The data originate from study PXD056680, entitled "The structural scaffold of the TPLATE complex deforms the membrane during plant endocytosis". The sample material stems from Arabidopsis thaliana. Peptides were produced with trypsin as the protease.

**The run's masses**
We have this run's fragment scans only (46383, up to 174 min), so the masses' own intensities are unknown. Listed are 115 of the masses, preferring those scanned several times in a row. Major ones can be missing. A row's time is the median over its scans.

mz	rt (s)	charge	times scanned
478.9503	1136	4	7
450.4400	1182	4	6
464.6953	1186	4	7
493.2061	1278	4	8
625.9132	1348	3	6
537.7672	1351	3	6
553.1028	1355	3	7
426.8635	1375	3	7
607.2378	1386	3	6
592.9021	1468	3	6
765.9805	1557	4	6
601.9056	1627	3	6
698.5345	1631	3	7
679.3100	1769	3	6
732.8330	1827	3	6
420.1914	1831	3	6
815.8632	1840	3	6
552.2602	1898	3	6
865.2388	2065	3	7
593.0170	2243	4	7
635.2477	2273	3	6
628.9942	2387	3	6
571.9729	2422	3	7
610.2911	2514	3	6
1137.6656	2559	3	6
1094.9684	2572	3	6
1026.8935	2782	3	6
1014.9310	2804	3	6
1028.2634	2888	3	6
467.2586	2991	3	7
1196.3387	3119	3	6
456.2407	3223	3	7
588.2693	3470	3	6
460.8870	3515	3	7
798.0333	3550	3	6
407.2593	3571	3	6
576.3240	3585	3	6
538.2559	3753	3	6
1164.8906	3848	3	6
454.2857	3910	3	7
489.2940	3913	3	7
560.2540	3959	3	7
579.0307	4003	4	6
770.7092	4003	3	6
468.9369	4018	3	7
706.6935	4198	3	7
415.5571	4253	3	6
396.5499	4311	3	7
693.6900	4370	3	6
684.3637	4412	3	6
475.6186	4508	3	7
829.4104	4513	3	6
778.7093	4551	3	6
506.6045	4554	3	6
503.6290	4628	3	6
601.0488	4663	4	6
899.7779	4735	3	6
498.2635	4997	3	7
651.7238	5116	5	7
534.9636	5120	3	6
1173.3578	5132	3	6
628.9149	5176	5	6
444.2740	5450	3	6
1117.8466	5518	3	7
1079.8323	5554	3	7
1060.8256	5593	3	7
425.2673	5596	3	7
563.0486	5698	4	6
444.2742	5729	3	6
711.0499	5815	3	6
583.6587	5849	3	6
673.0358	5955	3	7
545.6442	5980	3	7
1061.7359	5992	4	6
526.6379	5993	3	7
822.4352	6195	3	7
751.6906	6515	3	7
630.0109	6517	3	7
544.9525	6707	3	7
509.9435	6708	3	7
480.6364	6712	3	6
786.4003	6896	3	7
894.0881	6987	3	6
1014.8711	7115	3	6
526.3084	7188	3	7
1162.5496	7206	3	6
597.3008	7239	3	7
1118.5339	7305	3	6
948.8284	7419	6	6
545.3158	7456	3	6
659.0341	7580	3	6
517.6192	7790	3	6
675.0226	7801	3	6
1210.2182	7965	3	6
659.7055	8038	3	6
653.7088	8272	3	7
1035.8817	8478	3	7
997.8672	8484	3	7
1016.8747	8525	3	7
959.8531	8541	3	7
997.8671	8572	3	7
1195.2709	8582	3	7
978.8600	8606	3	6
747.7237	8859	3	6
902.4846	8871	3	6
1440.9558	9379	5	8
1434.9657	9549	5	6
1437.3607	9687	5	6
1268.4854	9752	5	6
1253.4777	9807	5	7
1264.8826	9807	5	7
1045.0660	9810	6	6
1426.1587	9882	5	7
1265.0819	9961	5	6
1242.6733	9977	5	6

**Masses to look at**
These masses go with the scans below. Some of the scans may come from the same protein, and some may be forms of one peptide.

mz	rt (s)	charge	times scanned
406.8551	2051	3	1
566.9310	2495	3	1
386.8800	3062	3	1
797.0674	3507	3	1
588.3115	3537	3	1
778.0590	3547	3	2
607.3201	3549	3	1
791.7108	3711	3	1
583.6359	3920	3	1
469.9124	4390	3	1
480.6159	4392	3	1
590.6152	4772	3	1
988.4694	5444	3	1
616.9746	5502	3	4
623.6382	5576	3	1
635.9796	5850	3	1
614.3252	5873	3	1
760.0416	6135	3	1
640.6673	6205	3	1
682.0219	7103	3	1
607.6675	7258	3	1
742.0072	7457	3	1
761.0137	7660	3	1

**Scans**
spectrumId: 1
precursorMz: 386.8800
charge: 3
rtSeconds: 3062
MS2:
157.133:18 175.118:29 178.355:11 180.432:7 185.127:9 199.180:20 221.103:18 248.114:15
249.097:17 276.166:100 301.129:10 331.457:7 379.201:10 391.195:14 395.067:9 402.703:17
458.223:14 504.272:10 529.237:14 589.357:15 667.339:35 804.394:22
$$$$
Ion assignments: 175.118 = y1, 276.166 = y2, 391.195 = y3, 504.272 = y4, 667.339 = y5, 804.394 = y6, 402.703 = y6(2+), 458.223 = y7-NH3(2+), 199.180 = a2, 301.129 = internal HY, 529.237 = internal HYID
Proposed sequence: LLQHYIDTR, 0.99

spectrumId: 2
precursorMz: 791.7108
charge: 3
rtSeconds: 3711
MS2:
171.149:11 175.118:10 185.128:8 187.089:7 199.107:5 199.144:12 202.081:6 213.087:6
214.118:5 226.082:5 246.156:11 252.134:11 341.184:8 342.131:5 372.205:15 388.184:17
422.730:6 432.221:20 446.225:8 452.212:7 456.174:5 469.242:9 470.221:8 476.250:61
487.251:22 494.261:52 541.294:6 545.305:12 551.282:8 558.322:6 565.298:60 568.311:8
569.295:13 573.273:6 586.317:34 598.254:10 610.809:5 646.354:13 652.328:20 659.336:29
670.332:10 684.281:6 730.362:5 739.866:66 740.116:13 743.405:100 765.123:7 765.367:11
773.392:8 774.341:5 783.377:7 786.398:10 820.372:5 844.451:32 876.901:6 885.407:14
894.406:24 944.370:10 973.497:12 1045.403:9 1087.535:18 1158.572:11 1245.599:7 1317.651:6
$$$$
Ion assignments: 175.118 = y1, 246.156 = y2, 432.221 = y4, 545.305 = y5, 646.354 = y6, 743.405 = y7, 372.205 = y7(2+), 844.451 = y8, 422.730 = y8(2+), 973.497 = y9, 1087.535 = y10, 1158.572 = y11, 1245.599 = y12, 894.406 = y17(2+), 199.144 = b2, 487.251 = b5, 586.317 = b6, 885.407 = y17-H2O(2+), 469.242 = b5-H2O, 470.221 = b5-NH3, 568.311 = b6-H2O, 569.295 = b6-NH3, 171.149 = a2, 558.322 = a6, 199.107 = internal TP, 202.081 = internal SN, 213.087 = internal PD, 214.118 = internal NV, 342.131 = internal PDE, 388.184 = internal VSSN, 456.174 = internal PDEN
Proposed sequence: VVSSNVPDENSSANETPTLGEAR, 0.99

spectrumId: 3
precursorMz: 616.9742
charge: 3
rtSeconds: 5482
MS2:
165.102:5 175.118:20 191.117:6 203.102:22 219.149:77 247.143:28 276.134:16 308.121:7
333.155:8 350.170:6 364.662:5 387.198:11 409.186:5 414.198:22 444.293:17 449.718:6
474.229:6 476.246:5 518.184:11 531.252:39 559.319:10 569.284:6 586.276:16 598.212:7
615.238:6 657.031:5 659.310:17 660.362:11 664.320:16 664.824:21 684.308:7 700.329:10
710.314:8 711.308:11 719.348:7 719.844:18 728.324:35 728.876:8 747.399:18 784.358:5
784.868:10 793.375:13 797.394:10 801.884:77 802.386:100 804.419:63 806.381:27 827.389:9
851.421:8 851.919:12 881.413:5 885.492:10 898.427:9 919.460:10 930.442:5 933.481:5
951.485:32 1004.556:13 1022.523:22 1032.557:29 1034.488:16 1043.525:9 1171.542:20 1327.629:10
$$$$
Ion assignments: 175.118 = y1, 387.198 = y3, 474.229 = y4, 531.252 = y5, 659.310 = y6, 806.381 = y7, 919.460 = y8, 1034.488 = y9, 1171.542 = y10, 586.276 = y10(2+), 1327.629 = y12, 664.320 = y12(2+), 801.884 = y14(2+), 851.421 = y15(2+), 247.143 = b2, 930.442 = b8, 1043.525 = b9, 719.348 = y13-H2O(2+), 719.844 = y13-NH3(2+), 793.375 = y14-NH3(2+), 219.149 = a2, 276.134 = internal FQ, 333.155 = internal FQG, 664.824 = y12(2+) iso1, 802.386 = y14(2+) iso1, 851.919 = y15(2+) iso1
Proposed sequence: FVFQGVHDIFQGSPDR, 0.99

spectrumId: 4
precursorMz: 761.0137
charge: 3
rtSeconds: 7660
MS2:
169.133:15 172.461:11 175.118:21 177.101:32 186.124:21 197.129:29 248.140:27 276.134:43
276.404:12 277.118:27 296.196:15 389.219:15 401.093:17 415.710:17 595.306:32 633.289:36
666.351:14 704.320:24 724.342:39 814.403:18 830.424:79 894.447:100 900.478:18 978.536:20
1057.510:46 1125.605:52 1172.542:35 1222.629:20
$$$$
Ion assignments: 175.118 = y1, 595.306 = y4, 724.342 = y5, 894.447 = y7, 1057.510 = y8, 1172.542 = y9, 276.134 = b2, 389.219 = b3, 633.289 = b5, 704.320 = b6, 177.101 = a1, 248.140 = a2
Proposed sequence: (+57.02)-FALEDAAGNYDYGLEC(+57.02)LFR, 0.75

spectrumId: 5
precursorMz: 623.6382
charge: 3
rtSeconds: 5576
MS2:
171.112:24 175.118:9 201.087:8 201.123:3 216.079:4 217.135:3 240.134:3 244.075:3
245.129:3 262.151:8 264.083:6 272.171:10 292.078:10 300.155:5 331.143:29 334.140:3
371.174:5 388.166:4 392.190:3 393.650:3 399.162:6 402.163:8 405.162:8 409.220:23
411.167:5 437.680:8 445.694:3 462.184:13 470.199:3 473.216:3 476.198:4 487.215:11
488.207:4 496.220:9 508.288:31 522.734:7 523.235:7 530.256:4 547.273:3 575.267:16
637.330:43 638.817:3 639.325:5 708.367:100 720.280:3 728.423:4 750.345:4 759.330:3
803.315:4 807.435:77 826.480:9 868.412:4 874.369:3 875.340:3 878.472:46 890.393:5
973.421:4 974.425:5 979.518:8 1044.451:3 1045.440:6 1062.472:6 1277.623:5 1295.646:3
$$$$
Ion assignments: 175.118 = y1, 262.151 = y2, 409.220 = y3, 508.288 = y4, 637.330 = y5, 708.367 = y6, 807.435 = y7, 878.472 = y8, 979.518 = y9, 171.112 = b2, 331.143 = b3, 462.184 = b4, 575.267 = b5, 890.393 = b8, 1062.472 = b10, 392.190 = y3-NH3, 1277.623 = y12-NH3, 638.817 = y12-H2O(2+), 973.421 = b9-H2O, 1044.451 = b10-H2O, 1045.440 = b10-NH3, 547.273 = a5, 201.087 = internal AE, 201.123 = internal IS, 217.135 = internal MI-CO, 245.129 = internal MI, 264.083 = internal C(+57.02)M-CO, 292.078 = internal C(+57.02)M, 300.155 = internal VAE, 405.162 = internal C(+57.02)MI
Proposed sequence: AVC(+57.02)MISNNTAVAEVFSR, 0.99

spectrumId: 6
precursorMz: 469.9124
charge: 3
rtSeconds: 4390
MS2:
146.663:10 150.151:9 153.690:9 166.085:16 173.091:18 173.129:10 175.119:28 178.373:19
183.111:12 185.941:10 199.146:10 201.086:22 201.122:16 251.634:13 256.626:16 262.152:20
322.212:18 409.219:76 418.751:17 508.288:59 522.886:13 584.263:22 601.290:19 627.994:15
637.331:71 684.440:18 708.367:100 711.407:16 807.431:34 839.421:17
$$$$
Against scan 5, the neutral mass is about 461.18 Da lighter. The peaks in common include scan 5's y1, y2, y3, y4, y5, y6 and y7. Moved by the same mass: scan 5's b10 to 601.290 (b6 here).
Ion assignments: 175.119 = y1, 262.152 = y2, 409.219 = y3, 508.288 = y4, 637.331 = y5, 708.367 = y6, 807.431 = y7, 201.122 = b2, 601.290 = b6, 183.111 = b2-H2O, 584.263 = b6-NH3, 173.129 = a2, 173.091 = internal TA, 201.086 = internal AE
Proposed sequence: ISNNTAVAEVFSR, 0.99

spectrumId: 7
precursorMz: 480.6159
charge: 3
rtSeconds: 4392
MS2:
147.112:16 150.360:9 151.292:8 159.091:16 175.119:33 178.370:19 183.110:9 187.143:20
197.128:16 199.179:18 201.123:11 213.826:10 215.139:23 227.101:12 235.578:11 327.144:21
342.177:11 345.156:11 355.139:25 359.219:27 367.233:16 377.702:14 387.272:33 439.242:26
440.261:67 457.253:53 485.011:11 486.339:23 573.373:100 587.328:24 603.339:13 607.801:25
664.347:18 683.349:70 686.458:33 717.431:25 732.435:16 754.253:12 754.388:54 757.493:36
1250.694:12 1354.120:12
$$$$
Ion assignments: 175.119 = y1, 387.272 = y3, 486.339 = y4, 573.373 = y5, 686.458 = y6, 757.493 = y7, 457.253 = b5, 683.349 = b7, 342.177 = b7(2+), 754.388 = b8, 439.242 = b5-H2O, 201.123 = internal LS, 227.101 = internal PE
Proposed sequence: RGAATPEALSVVLR, 0.99

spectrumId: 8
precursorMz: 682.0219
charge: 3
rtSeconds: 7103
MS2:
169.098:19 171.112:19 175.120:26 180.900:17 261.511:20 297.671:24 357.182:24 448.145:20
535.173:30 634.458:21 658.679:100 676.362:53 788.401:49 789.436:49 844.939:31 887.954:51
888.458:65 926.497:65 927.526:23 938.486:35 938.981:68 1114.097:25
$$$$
Ion assignments: 175.120 = y1, 676.362 = y6, 789.436 = y7, 926.497 = y8, 887.954 = y15(2+), 938.486 = y16(2+), 169.098 = b2, 357.182 = b4, 888.458 = y15(2+) iso1, 938.981 = y16(2+) iso1
Proposed sequence: APTSLTDVFWHISDLSVR, 0.90

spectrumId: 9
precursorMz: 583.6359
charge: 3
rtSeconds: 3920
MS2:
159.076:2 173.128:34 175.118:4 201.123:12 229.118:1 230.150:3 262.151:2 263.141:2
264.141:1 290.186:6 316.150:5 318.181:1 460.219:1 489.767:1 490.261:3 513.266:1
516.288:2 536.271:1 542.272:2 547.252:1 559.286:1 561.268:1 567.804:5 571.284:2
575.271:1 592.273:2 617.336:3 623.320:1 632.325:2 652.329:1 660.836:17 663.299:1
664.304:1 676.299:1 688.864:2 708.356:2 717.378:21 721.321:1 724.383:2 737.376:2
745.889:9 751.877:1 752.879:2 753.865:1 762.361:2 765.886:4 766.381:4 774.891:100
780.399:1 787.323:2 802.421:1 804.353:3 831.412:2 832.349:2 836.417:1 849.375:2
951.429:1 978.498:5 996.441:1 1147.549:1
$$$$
Ion assignments: 175.118 = y1, 516.288 = y4, 617.336 = y5, 780.399 = y6, 978.498 = y8, 567.804 = y9(2+), 660.836 = y10(2+), 717.378 = y11(2+), 774.891 = y12(2+), 201.123 = b2, 316.150 = b3, 559.286 = y9-NH3(2+), 765.886 = y12-H2O(2+), 766.381 = y12-NH3(2+), 173.128 = a2, 229.118 = internal LD, 571.284 = internal DIE(+57.02)R
Proposed sequence: SLDIE(+57.02)RPTYTNLNR, 0.75

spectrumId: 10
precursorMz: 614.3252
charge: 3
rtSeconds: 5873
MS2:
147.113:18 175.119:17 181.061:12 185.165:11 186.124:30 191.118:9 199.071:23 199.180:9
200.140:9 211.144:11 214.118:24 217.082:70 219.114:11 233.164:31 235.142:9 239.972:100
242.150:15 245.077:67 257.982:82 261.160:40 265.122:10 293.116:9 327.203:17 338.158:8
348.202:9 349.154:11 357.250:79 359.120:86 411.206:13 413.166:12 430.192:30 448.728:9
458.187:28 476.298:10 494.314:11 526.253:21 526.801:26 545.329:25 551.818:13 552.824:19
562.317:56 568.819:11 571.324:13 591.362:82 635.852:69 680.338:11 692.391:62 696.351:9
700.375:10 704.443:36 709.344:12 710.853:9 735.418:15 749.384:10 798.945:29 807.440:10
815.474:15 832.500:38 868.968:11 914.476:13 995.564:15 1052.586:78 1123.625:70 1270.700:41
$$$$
Ion assignments: 147.113 = y1, 357.250 = y3, 494.314 = y4, 591.362 = y5, 704.443 = y6, 832.500 = y7, 995.564 = y8, 1052.586 = y9, 526.801 = y9(2+), 1123.625 = y10, 562.317 = y10(2+), 1270.700 = y11, 635.852 = y11(2+), 692.391 = y12(2+), 798.945 = y14(2+), 245.077 = b2, 359.120 = b3, 458.187 = b4, 476.298 = y4-H2O, 815.474 = y7-NH3, 217.082 = a2, 430.192 = a4, 186.124 = internal NV-CO, 191.118 = internal FA-CO, 211.144 = internal LP, 214.118 = internal NV, 219.114 = internal FA, 233.164 = internal LF-CO, 242.150 = internal QL, 261.160 = internal LF, 327.203 = internal NVL, 348.202 = internal LPH
Proposed sequence: DENVLFAGYQLPHPLK, 0.99

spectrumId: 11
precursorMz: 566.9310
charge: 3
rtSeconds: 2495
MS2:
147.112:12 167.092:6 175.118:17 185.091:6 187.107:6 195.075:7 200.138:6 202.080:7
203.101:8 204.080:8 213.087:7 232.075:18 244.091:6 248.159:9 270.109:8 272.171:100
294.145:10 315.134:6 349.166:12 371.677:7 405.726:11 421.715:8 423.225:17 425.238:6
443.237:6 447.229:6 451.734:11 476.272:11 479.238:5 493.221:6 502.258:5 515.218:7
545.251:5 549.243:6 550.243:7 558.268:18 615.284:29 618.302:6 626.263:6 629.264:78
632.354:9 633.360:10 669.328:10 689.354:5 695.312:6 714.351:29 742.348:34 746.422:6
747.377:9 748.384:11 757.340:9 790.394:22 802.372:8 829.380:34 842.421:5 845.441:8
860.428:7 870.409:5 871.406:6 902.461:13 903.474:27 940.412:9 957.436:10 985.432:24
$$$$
Ion assignments: 175.118 = y1, 272.171 = y2, 615.284 = y5, 714.351 = y6, 829.380 = y7, 957.436 = y8, 515.218 = b4, 629.264 = b5, 315.134 = b5(2+), 742.348 = b6, 371.677 = b6(2+), 870.409 = b7, 985.432 = b8, 493.221 = b8(2+), 349.166 = y6-NH3(2+), 940.412 = y8-NH3, 185.091 = internal DP-CO, 213.087 = internal DP, 244.091 = internal QD, 871.406 = b7 iso1
Proposed sequence: (+57.02)-DRDANIQDVNNDPR, 0.30 or D(+57.02)RDANIQDVNNDPR, 0.20 or DRD(+57.02)ANIQDVNNDPR, 0.15
The doubt is over which residue is modified.

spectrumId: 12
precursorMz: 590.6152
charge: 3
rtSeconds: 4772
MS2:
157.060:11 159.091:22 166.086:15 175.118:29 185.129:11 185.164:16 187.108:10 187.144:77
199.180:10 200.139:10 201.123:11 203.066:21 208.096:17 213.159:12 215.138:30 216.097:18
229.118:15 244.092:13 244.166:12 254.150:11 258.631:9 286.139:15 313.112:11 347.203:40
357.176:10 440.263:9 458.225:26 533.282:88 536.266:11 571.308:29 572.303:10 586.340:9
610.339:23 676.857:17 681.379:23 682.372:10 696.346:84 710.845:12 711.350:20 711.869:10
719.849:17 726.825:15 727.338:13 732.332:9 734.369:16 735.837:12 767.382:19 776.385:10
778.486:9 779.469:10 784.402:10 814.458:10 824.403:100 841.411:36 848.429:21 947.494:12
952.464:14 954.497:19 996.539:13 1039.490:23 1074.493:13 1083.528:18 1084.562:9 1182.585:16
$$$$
Ion assignments: 175.118 = y1, 347.203 = y3, 533.282 = y4, 696.346 = y5, 767.382 = y6, 824.403 = y7, 952.464 = y8, 1039.490 = y9, 215.138 = b2, 458.225 = b4, 571.308 = b5, 1074.493 = b10, 258.631 = y4-NH3(2+), 187.144 = a2, 216.097 = internal SQ, 244.092 = internal EN, 357.176 = internal IEN, 159.091 = imm(W)
Proposed sequence: TIENIC(+57.02)SQGAYWATR, 0.99

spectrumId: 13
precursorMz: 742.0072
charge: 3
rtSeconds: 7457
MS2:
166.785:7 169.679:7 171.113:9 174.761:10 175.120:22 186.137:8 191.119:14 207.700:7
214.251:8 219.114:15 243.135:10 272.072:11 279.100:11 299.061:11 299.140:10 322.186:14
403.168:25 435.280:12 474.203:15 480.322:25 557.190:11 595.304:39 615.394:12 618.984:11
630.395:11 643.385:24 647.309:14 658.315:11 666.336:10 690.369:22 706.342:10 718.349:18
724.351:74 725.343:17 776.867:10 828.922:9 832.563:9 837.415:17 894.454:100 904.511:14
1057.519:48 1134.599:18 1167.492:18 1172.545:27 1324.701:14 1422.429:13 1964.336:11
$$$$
Ion assignments: 175.120 = y1, 322.186 = y2, 435.280 = y3, 595.304 = y4, 724.351 = y5, 837.415 = y6, 894.454 = y7, 1057.519 = y8, 1172.545 = y9, 219.114 = b2, 647.309 = b6, 718.349 = b7, 1167.492 = b11, 706.342 = y5-H2O, 191.119 = a2, 171.113 = internal GL, 243.135 = internal LE, 279.100 = internal YD, 403.168 = internal LEC(+57.02)
Proposed sequence: FALEDAAGNYDYGLEC(+57.02)LFR, 0.99

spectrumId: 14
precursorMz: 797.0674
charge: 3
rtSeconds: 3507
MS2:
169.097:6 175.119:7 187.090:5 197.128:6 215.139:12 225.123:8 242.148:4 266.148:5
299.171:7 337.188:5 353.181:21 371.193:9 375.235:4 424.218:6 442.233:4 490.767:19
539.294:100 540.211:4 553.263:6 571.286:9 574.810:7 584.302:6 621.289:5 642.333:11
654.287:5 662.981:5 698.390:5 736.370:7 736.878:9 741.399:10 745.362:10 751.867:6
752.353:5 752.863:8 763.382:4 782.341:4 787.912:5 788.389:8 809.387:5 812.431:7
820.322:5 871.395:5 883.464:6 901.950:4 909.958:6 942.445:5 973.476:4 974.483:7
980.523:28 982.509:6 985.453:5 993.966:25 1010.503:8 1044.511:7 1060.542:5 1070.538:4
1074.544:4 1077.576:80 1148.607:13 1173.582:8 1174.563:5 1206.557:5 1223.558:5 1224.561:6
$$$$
Ion assignments: 175.119 = y1, 571.286 = y4, 642.333 = y5, 741.399 = y6, 812.431 = y7, 883.464 = y8, 980.523 = y9, 490.767 = y9(2+), 1077.576 = y10, 539.294 = y10(2+), 1148.607 = y11, 574.810 = y11(2+), 909.958 = y17(2+), 974.483 = y18(2+), 371.193 = b3, 442.233 = b4, 1060.542 = y10-NH3, 225.123 = b2-H2O, 353.181 = b3-H2O, 424.218 = b4-H2O, 553.263 = b5-H2O, 1223.558 = b11-H2O, 1224.561 = b11-NH3, 215.139 = a2, 169.097 = internal AP, 242.148 = internal LQ, 266.148 = internal APP, 299.171 = internal NLA, 337.188 = internal APPA
Proposed sequence: ELQAEQNNSNLAPPAAVATH(+57.02)TR, 0.70

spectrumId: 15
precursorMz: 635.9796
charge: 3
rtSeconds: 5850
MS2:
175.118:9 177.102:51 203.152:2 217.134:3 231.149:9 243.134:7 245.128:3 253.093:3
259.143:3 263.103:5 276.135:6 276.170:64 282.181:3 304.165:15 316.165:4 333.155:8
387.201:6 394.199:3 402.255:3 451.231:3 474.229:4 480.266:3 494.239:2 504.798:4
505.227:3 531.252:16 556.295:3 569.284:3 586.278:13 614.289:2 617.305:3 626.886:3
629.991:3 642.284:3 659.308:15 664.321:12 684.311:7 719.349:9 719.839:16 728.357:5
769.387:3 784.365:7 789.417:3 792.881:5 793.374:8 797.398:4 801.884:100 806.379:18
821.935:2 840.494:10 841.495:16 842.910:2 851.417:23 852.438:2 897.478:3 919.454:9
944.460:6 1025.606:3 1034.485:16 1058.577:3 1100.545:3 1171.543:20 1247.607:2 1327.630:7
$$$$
Against scan 3, the neutral mass is about 57.02 Da heavier. Recurring here: scan 3's y8, y9, y10, y10(2+), y12, y12(2+), y14(2+) and y15(2+). Moved by the same mass: that scan's b2 to 304.165, b9 to 1100.545.
Ion assignments: 175.118 = y1, 387.201 = y3, 474.229 = y4, 531.252 = y5, 659.308 = y6, 806.379 = y7, 919.454 = y8, 1034.485 = y9, 1171.543 = y10, 586.278 = y10(2+), 1327.630 = y12, 664.321 = y12(2+), 728.357 = y13(2+), 801.884 = y14(2+), 851.417 = y15(2+), 304.165 = b2, 451.231 = b3, 494.239 = b8(2+), 1100.545 = b9, 1247.607 = b10, 642.284 = y6-NH3, 719.349 = y13-H2O(2+), 719.839 = y13-NH3(2+), 792.881 = y14-H2O(2+), 793.374 = y14-NH3(2+), 842.910 = y15-NH3(2+), 177.102 = a1, 276.170 = a2, 253.093 = internal HD, 276.135 = internal FQ, 333.155 = internal FQG
Proposed sequence: (+57.02)-FVFQGVHDIFQGSPDR, 0.85

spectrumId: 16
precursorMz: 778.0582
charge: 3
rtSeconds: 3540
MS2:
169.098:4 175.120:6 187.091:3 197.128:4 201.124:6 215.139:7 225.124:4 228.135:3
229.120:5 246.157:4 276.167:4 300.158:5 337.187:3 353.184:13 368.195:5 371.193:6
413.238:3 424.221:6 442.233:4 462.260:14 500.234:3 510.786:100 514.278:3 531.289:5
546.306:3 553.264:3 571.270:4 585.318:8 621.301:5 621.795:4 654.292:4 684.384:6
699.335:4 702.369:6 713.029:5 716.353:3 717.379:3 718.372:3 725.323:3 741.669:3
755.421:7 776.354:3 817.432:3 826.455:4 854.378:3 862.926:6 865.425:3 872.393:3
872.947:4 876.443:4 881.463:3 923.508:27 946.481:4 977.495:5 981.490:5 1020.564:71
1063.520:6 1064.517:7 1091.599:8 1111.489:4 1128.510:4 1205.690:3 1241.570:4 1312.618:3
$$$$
Ion assignments: 175.120 = y1, 276.167 = y2, 514.278 = y4, 585.318 = y5, 684.384 = y6, 755.421 = y7, 826.455 = y8, 923.508 = y9, 462.260 = y9(2+), 1020.564 = y10, 510.786 = y10(2+), 1091.599 = y11, 546.306 = y11(2+), 817.432 = y16(2+), 881.463 = y17(2+), 981.490 = y19(2+), 371.193 = b3, 442.233 = b4, 571.270 = b5, 699.335 = b6, 1128.510 = b10, 1241.570 = b11, 1312.618 = b12, 872.947 = y17-NH3(2+), 225.124 = b2-H2O, 353.184 = b3-H2O, 424.221 = b4-H2O, 553.264 = b5-H2O, 1111.489 = b10-NH3, 215.139 = a2, 169.098 = internal AP, 228.135 = internal NL, 337.187 = internal APPA
Proposed sequence: ELQAEQNNSNLAPPAAVATHTR, 0.99

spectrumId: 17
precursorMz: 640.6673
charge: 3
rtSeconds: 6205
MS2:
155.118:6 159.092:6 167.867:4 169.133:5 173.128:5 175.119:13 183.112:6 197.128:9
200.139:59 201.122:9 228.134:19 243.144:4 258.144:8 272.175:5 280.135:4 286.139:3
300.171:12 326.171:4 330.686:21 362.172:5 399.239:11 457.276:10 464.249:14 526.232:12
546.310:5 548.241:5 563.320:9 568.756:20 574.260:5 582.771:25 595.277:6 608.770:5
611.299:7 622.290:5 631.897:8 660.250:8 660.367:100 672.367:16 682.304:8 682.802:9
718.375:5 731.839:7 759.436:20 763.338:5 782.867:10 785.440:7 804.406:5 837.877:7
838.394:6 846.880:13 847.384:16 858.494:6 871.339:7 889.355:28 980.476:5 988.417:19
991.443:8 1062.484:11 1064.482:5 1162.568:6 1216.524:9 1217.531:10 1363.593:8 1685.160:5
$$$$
Ion assignments: 175.119 = y1, 464.249 = y4, 563.320 = y5, 660.367 = y6, 330.686 = y6(2+), 759.436 = y7, 858.494 = y8, 300.171 = b2, 399.239 = b3, 546.310 = b4, 991.443 = b9, 1062.484 = b10, 272.175 = a2, 286.139 = internal DAV, 159.092 = imm(W)
Proposed sequence: IWVFSGDADAVVPVTSTR, 0.99

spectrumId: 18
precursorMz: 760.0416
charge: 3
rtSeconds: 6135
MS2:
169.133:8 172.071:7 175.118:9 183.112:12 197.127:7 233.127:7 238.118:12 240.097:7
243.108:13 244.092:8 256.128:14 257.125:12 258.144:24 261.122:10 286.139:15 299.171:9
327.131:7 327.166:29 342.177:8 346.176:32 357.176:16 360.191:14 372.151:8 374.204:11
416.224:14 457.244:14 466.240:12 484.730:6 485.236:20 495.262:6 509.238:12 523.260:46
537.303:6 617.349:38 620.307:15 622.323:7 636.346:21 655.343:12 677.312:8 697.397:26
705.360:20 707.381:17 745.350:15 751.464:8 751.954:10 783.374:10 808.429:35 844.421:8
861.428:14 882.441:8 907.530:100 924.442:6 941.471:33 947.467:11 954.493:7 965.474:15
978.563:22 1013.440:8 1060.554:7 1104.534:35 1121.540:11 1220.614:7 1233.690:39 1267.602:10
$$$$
Ion assignments: 175.118 = y1, 466.240 = y4, 523.260 = y5, 636.346 = y6, 707.381 = y7, 808.429 = y8, 172.071 = b2, 243.108 = b3, 342.177 = b4, 924.442 = y18-H2O(2+), 509.238 = b6-H2O
Proposed sequence: GNAVANNQDELSSAVTALGGFSR, 0.90

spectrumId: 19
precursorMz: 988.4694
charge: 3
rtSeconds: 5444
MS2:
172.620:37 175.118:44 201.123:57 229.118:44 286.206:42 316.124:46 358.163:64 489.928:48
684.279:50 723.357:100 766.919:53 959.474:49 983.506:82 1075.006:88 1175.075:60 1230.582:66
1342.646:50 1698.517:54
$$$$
Ion assignments: 723.357 = y7, 983.506 = y9, 766.919 = y14(2+), 1075.006 = y20(2+), 1175.075 = y22(2+), 229.118 = b2, 358.163 = b3, 1230.582 = y23-NH3(2+), 201.123 = a2
Proposed sequence: IDEEQTVEDAEDGPPELLFIHGGHTSK, 0.90

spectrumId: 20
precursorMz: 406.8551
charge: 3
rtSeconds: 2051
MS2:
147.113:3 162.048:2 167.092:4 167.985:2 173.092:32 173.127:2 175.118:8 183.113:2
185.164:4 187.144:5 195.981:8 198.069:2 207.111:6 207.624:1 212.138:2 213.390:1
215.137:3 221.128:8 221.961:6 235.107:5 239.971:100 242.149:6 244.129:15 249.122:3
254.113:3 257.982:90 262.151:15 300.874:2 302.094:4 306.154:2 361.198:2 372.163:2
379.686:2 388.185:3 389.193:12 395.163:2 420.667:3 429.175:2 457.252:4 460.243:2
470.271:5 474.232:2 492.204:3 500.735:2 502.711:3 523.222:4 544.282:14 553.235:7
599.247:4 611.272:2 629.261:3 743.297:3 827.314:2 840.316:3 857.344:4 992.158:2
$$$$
Ion assignments: 175.118 = y1, 262.151 = y2, 492.204 = y4, 629.261 = y5, 743.297 = y6, 372.163 = y6(2+), 857.344 = y7, 429.175 = y7(2+), 502.711 = y8(2+), 553.235 = y9(2+), 215.137 = b2, 840.316 = y7-NH3, 420.667 = y7-NH3(2+), 187.144 = a2
Proposed sequence: ITFNNHDDSR, 0.90

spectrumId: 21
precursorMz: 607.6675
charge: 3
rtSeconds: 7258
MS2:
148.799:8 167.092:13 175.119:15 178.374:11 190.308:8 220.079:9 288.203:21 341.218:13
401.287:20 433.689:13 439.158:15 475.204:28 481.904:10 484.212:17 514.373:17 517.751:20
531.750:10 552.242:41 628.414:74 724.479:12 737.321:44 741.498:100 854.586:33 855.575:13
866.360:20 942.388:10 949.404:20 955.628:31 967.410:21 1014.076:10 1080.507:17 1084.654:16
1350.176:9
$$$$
Ion assignments: 175.119 = y1, 288.203 = y2, 401.287 = y3, 514.373 = y4, 628.414 = y5, 741.498 = y6, 854.586 = y7, 955.628 = y8, 439.158 = b3, 220.079 = b3(2+), 552.242 = b4, 737.321 = b6, 866.360 = b7, 433.689 = b7(2+), 967.410 = b8, 484.212 = b8(2+), 1080.507 = b9, 724.479 = y6-NH3, 949.404 = b8-H2O, 475.204 = b8-H2O(2+), 531.750 = b9-H2O(2+), 167.092 = a1, 341.218 = internal LLN
Proposed sequence: (+57.02)-HDELGQETLLNLLLR, 0.30 or H(+57.02)DELGQETLLNLLLR, 0.30 or HDE(+57.02)LGQETLLNLLLR, 0.05
The doubt is over which residue is modified.

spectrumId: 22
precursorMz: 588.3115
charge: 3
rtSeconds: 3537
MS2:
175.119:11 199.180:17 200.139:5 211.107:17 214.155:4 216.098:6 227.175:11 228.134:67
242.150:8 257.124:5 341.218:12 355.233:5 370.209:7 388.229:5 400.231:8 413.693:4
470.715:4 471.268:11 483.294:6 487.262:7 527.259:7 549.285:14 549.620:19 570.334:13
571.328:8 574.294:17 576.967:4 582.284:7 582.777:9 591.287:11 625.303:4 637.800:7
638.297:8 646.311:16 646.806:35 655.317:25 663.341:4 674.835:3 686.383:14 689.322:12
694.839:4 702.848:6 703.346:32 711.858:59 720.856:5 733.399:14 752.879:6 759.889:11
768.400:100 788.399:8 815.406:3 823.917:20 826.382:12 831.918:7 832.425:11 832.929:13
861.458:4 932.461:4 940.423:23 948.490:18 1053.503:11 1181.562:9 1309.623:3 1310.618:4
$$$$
Ion assignments: 175.119 = y1, 388.229 = y3, 574.294 = y5, 689.322 = y6, 826.382 = y7, 413.693 = y7(2+), 940.423 = y8, 470.715 = y8(2+), 1053.503 = y9, 527.259 = y9(2+), 1181.562 = y10, 591.287 = y10(2+), 1309.623 = y11, 655.317 = y11(2+), 711.858 = y12(2+), 768.400 = y13(2+), 832.425 = y14(2+), 228.134 = b2, 341.218 = b3, 582.284 = y10-H2O(2+), 582.777 = y10-NH3(2+), 646.311 = y11-H2O(2+), 646.806 = y11-NH3(2+), 702.848 = y12-H2O(2+), 703.346 = y12-NH3(2+), 759.889 = y13-NH3(2+), 823.917 = y14-NH3(2+), 211.107 = b2-NH3, 200.139 = a2, 199.180 = internal II-CO, 214.155 = internal QI-CO, 227.175 = internal II, 242.150 = internal QI, 257.124 = internal QQ, 355.233 = internal QII, 370.209 = internal IQQ, 483.294 = internal QIIQ, 832.929 = y14(2+) iso1, 1310.618 = y11 iso1
Proposed sequence: VQIIQQINHDGEVNR, 0.99

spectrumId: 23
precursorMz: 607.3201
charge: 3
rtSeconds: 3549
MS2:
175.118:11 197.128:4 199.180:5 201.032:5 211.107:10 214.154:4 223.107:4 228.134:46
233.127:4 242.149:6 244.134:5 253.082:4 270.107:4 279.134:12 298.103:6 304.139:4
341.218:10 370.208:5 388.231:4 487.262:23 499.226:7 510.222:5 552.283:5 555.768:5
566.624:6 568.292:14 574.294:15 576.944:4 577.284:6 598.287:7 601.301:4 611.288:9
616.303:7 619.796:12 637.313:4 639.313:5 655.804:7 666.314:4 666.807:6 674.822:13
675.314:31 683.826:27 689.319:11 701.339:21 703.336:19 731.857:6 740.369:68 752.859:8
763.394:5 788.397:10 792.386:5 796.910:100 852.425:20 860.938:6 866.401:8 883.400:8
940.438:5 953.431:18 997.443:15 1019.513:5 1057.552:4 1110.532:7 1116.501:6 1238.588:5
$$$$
Compared with scan 22, this peptide measures about 57.03 Da heavier. The peaks in common include that scan's b2, b3, y1, y3, y5 and y6. Shifted by that mass, divided by the ion's charge: that scan's y7 to 883.400, y8 to 997.443, y8(2+) to 499.226, y9 to 1110.532, y9(2+) to 555.768.
Ion assignments: 175.118 = y1, 388.231 = y3, 574.294 = y5, 689.319 = y6, 883.400 = y7, 997.443 = y8, 499.226 = y8(2+), 1110.532 = y9, 555.768 = y9(2+), 1238.588 = y10, 619.796 = y10(2+), 683.826 = y11(2+), 740.369 = y12(2+), 796.910 = y13(2+), 860.938 = y14(2+), 228.134 = b2, 341.218 = b3, 611.288 = y10-NH3(2+), 674.822 = y11-H2O(2+), 675.314 = y11-NH3(2+), 731.857 = y12-NH3(2+), 788.397 = y13-NH3(2+), 852.425 = y14-NH3(2+), 211.107 = b2-NH3, 214.154 = internal QI-CO, 242.149 = internal QI, 370.208 = internal IQQ
Proposed sequence: VQIIQQINH(+57.02)DGEVNR, 0.90

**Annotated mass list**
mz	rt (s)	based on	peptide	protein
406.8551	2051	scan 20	ITFNNHDDSR	EIF(ISO)4E
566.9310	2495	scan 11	(+57.02)-DRDANIQDVNNDPR (only a guess)	VCS, if the peptide is right
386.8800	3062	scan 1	LLQHYIDTR	VPS51
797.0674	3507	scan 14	ELQAEQNNSNLAPPAAVATH(+57.02)TR (uncertain)	At1g14650, if the peptide is right
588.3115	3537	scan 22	VQIIQQINHDGEVNR	MSI1
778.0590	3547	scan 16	ELQAEQNNSNLAPPAAVATHTR	At1g14650
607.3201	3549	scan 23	VQIIQQINH(+57.02)DGEVNR	MSI1
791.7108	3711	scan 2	VVSSNVPDENSSANETPTLGEAR	RUK
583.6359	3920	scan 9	SLDIE(+57.02)RPTYTNLNR (uncertain)	TUBA5, if the peptide is right
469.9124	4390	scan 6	ISNNTAVAEVFSR	TUBA5 (or a close relative)
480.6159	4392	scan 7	RGAATPEALSVVLR	Ubiquitin-like domain-containing protein (Q9FH07)
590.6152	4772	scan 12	TIENIC(+57.02)SQGAYWATR	RUK
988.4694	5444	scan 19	IDEEQTVEDAEDGPPELLFIHGGHTSK	MSI1
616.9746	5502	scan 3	FVFQGVHDIFQGSPDR	CobW C-terminal domain-containing protein (A0A654ESB2)
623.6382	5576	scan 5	AVC(+57.02)MISNNTAVAEVFSR	TUBA5 (or a close relative)
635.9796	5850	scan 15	(+57.02)-FVFQGVHDIFQGSPDR	CobW C-terminal domain-containing protein (A0A654ESB2)
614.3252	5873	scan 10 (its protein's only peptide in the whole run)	DENVLFAGYQLPHPLK	NRPB11 (rests on one peptide)
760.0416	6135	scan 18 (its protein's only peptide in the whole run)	GNAVANNQDELSSAVTALGGFSR	phosphoribosylaminoimidazole carboxylase (O80937) (rests on one peptide)
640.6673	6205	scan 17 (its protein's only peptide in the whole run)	IWVFSGDADAVVPVTSTR	SCPL29 (rests on one peptide)
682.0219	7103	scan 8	APTSLTDVFWHISDLSVR	RUK
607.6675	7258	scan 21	(+57.02)-HDELGQETLLNLLLR (only a guess)	RPN3A (or a close relative), if the peptide is right
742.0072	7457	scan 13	FALEDAAGNYDYGLEC(+57.02)LFR	LARP1A
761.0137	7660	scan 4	(+57.02)-FALEDAAGNYDYGLEC(+57.02)LFR (uncertain)	LARP1A, if the peptide is right

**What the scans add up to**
- Scans 2, 8 and 12: 3 peptides of Serine/threonine-protein kinase RUNKEL (RUK, F4JY37). These scans cover residues 438-460, 503-520 and 727-741 of its 1366 residues.
- Scans 5 and 6: 2 peptides of Tubulin alpha-5 chain (TUBA5, B9DHQ0). These scans cover residues 374-390 of its 450 residues. Each could also come from a close relative. Scan 9 may belong here too.
- Scans 19, 22 and 23: 2 peptides of Histone-binding protein MSI1 (MSI1, O22467). These scans cover residues 116-130 and 350-376 of its 424 residues.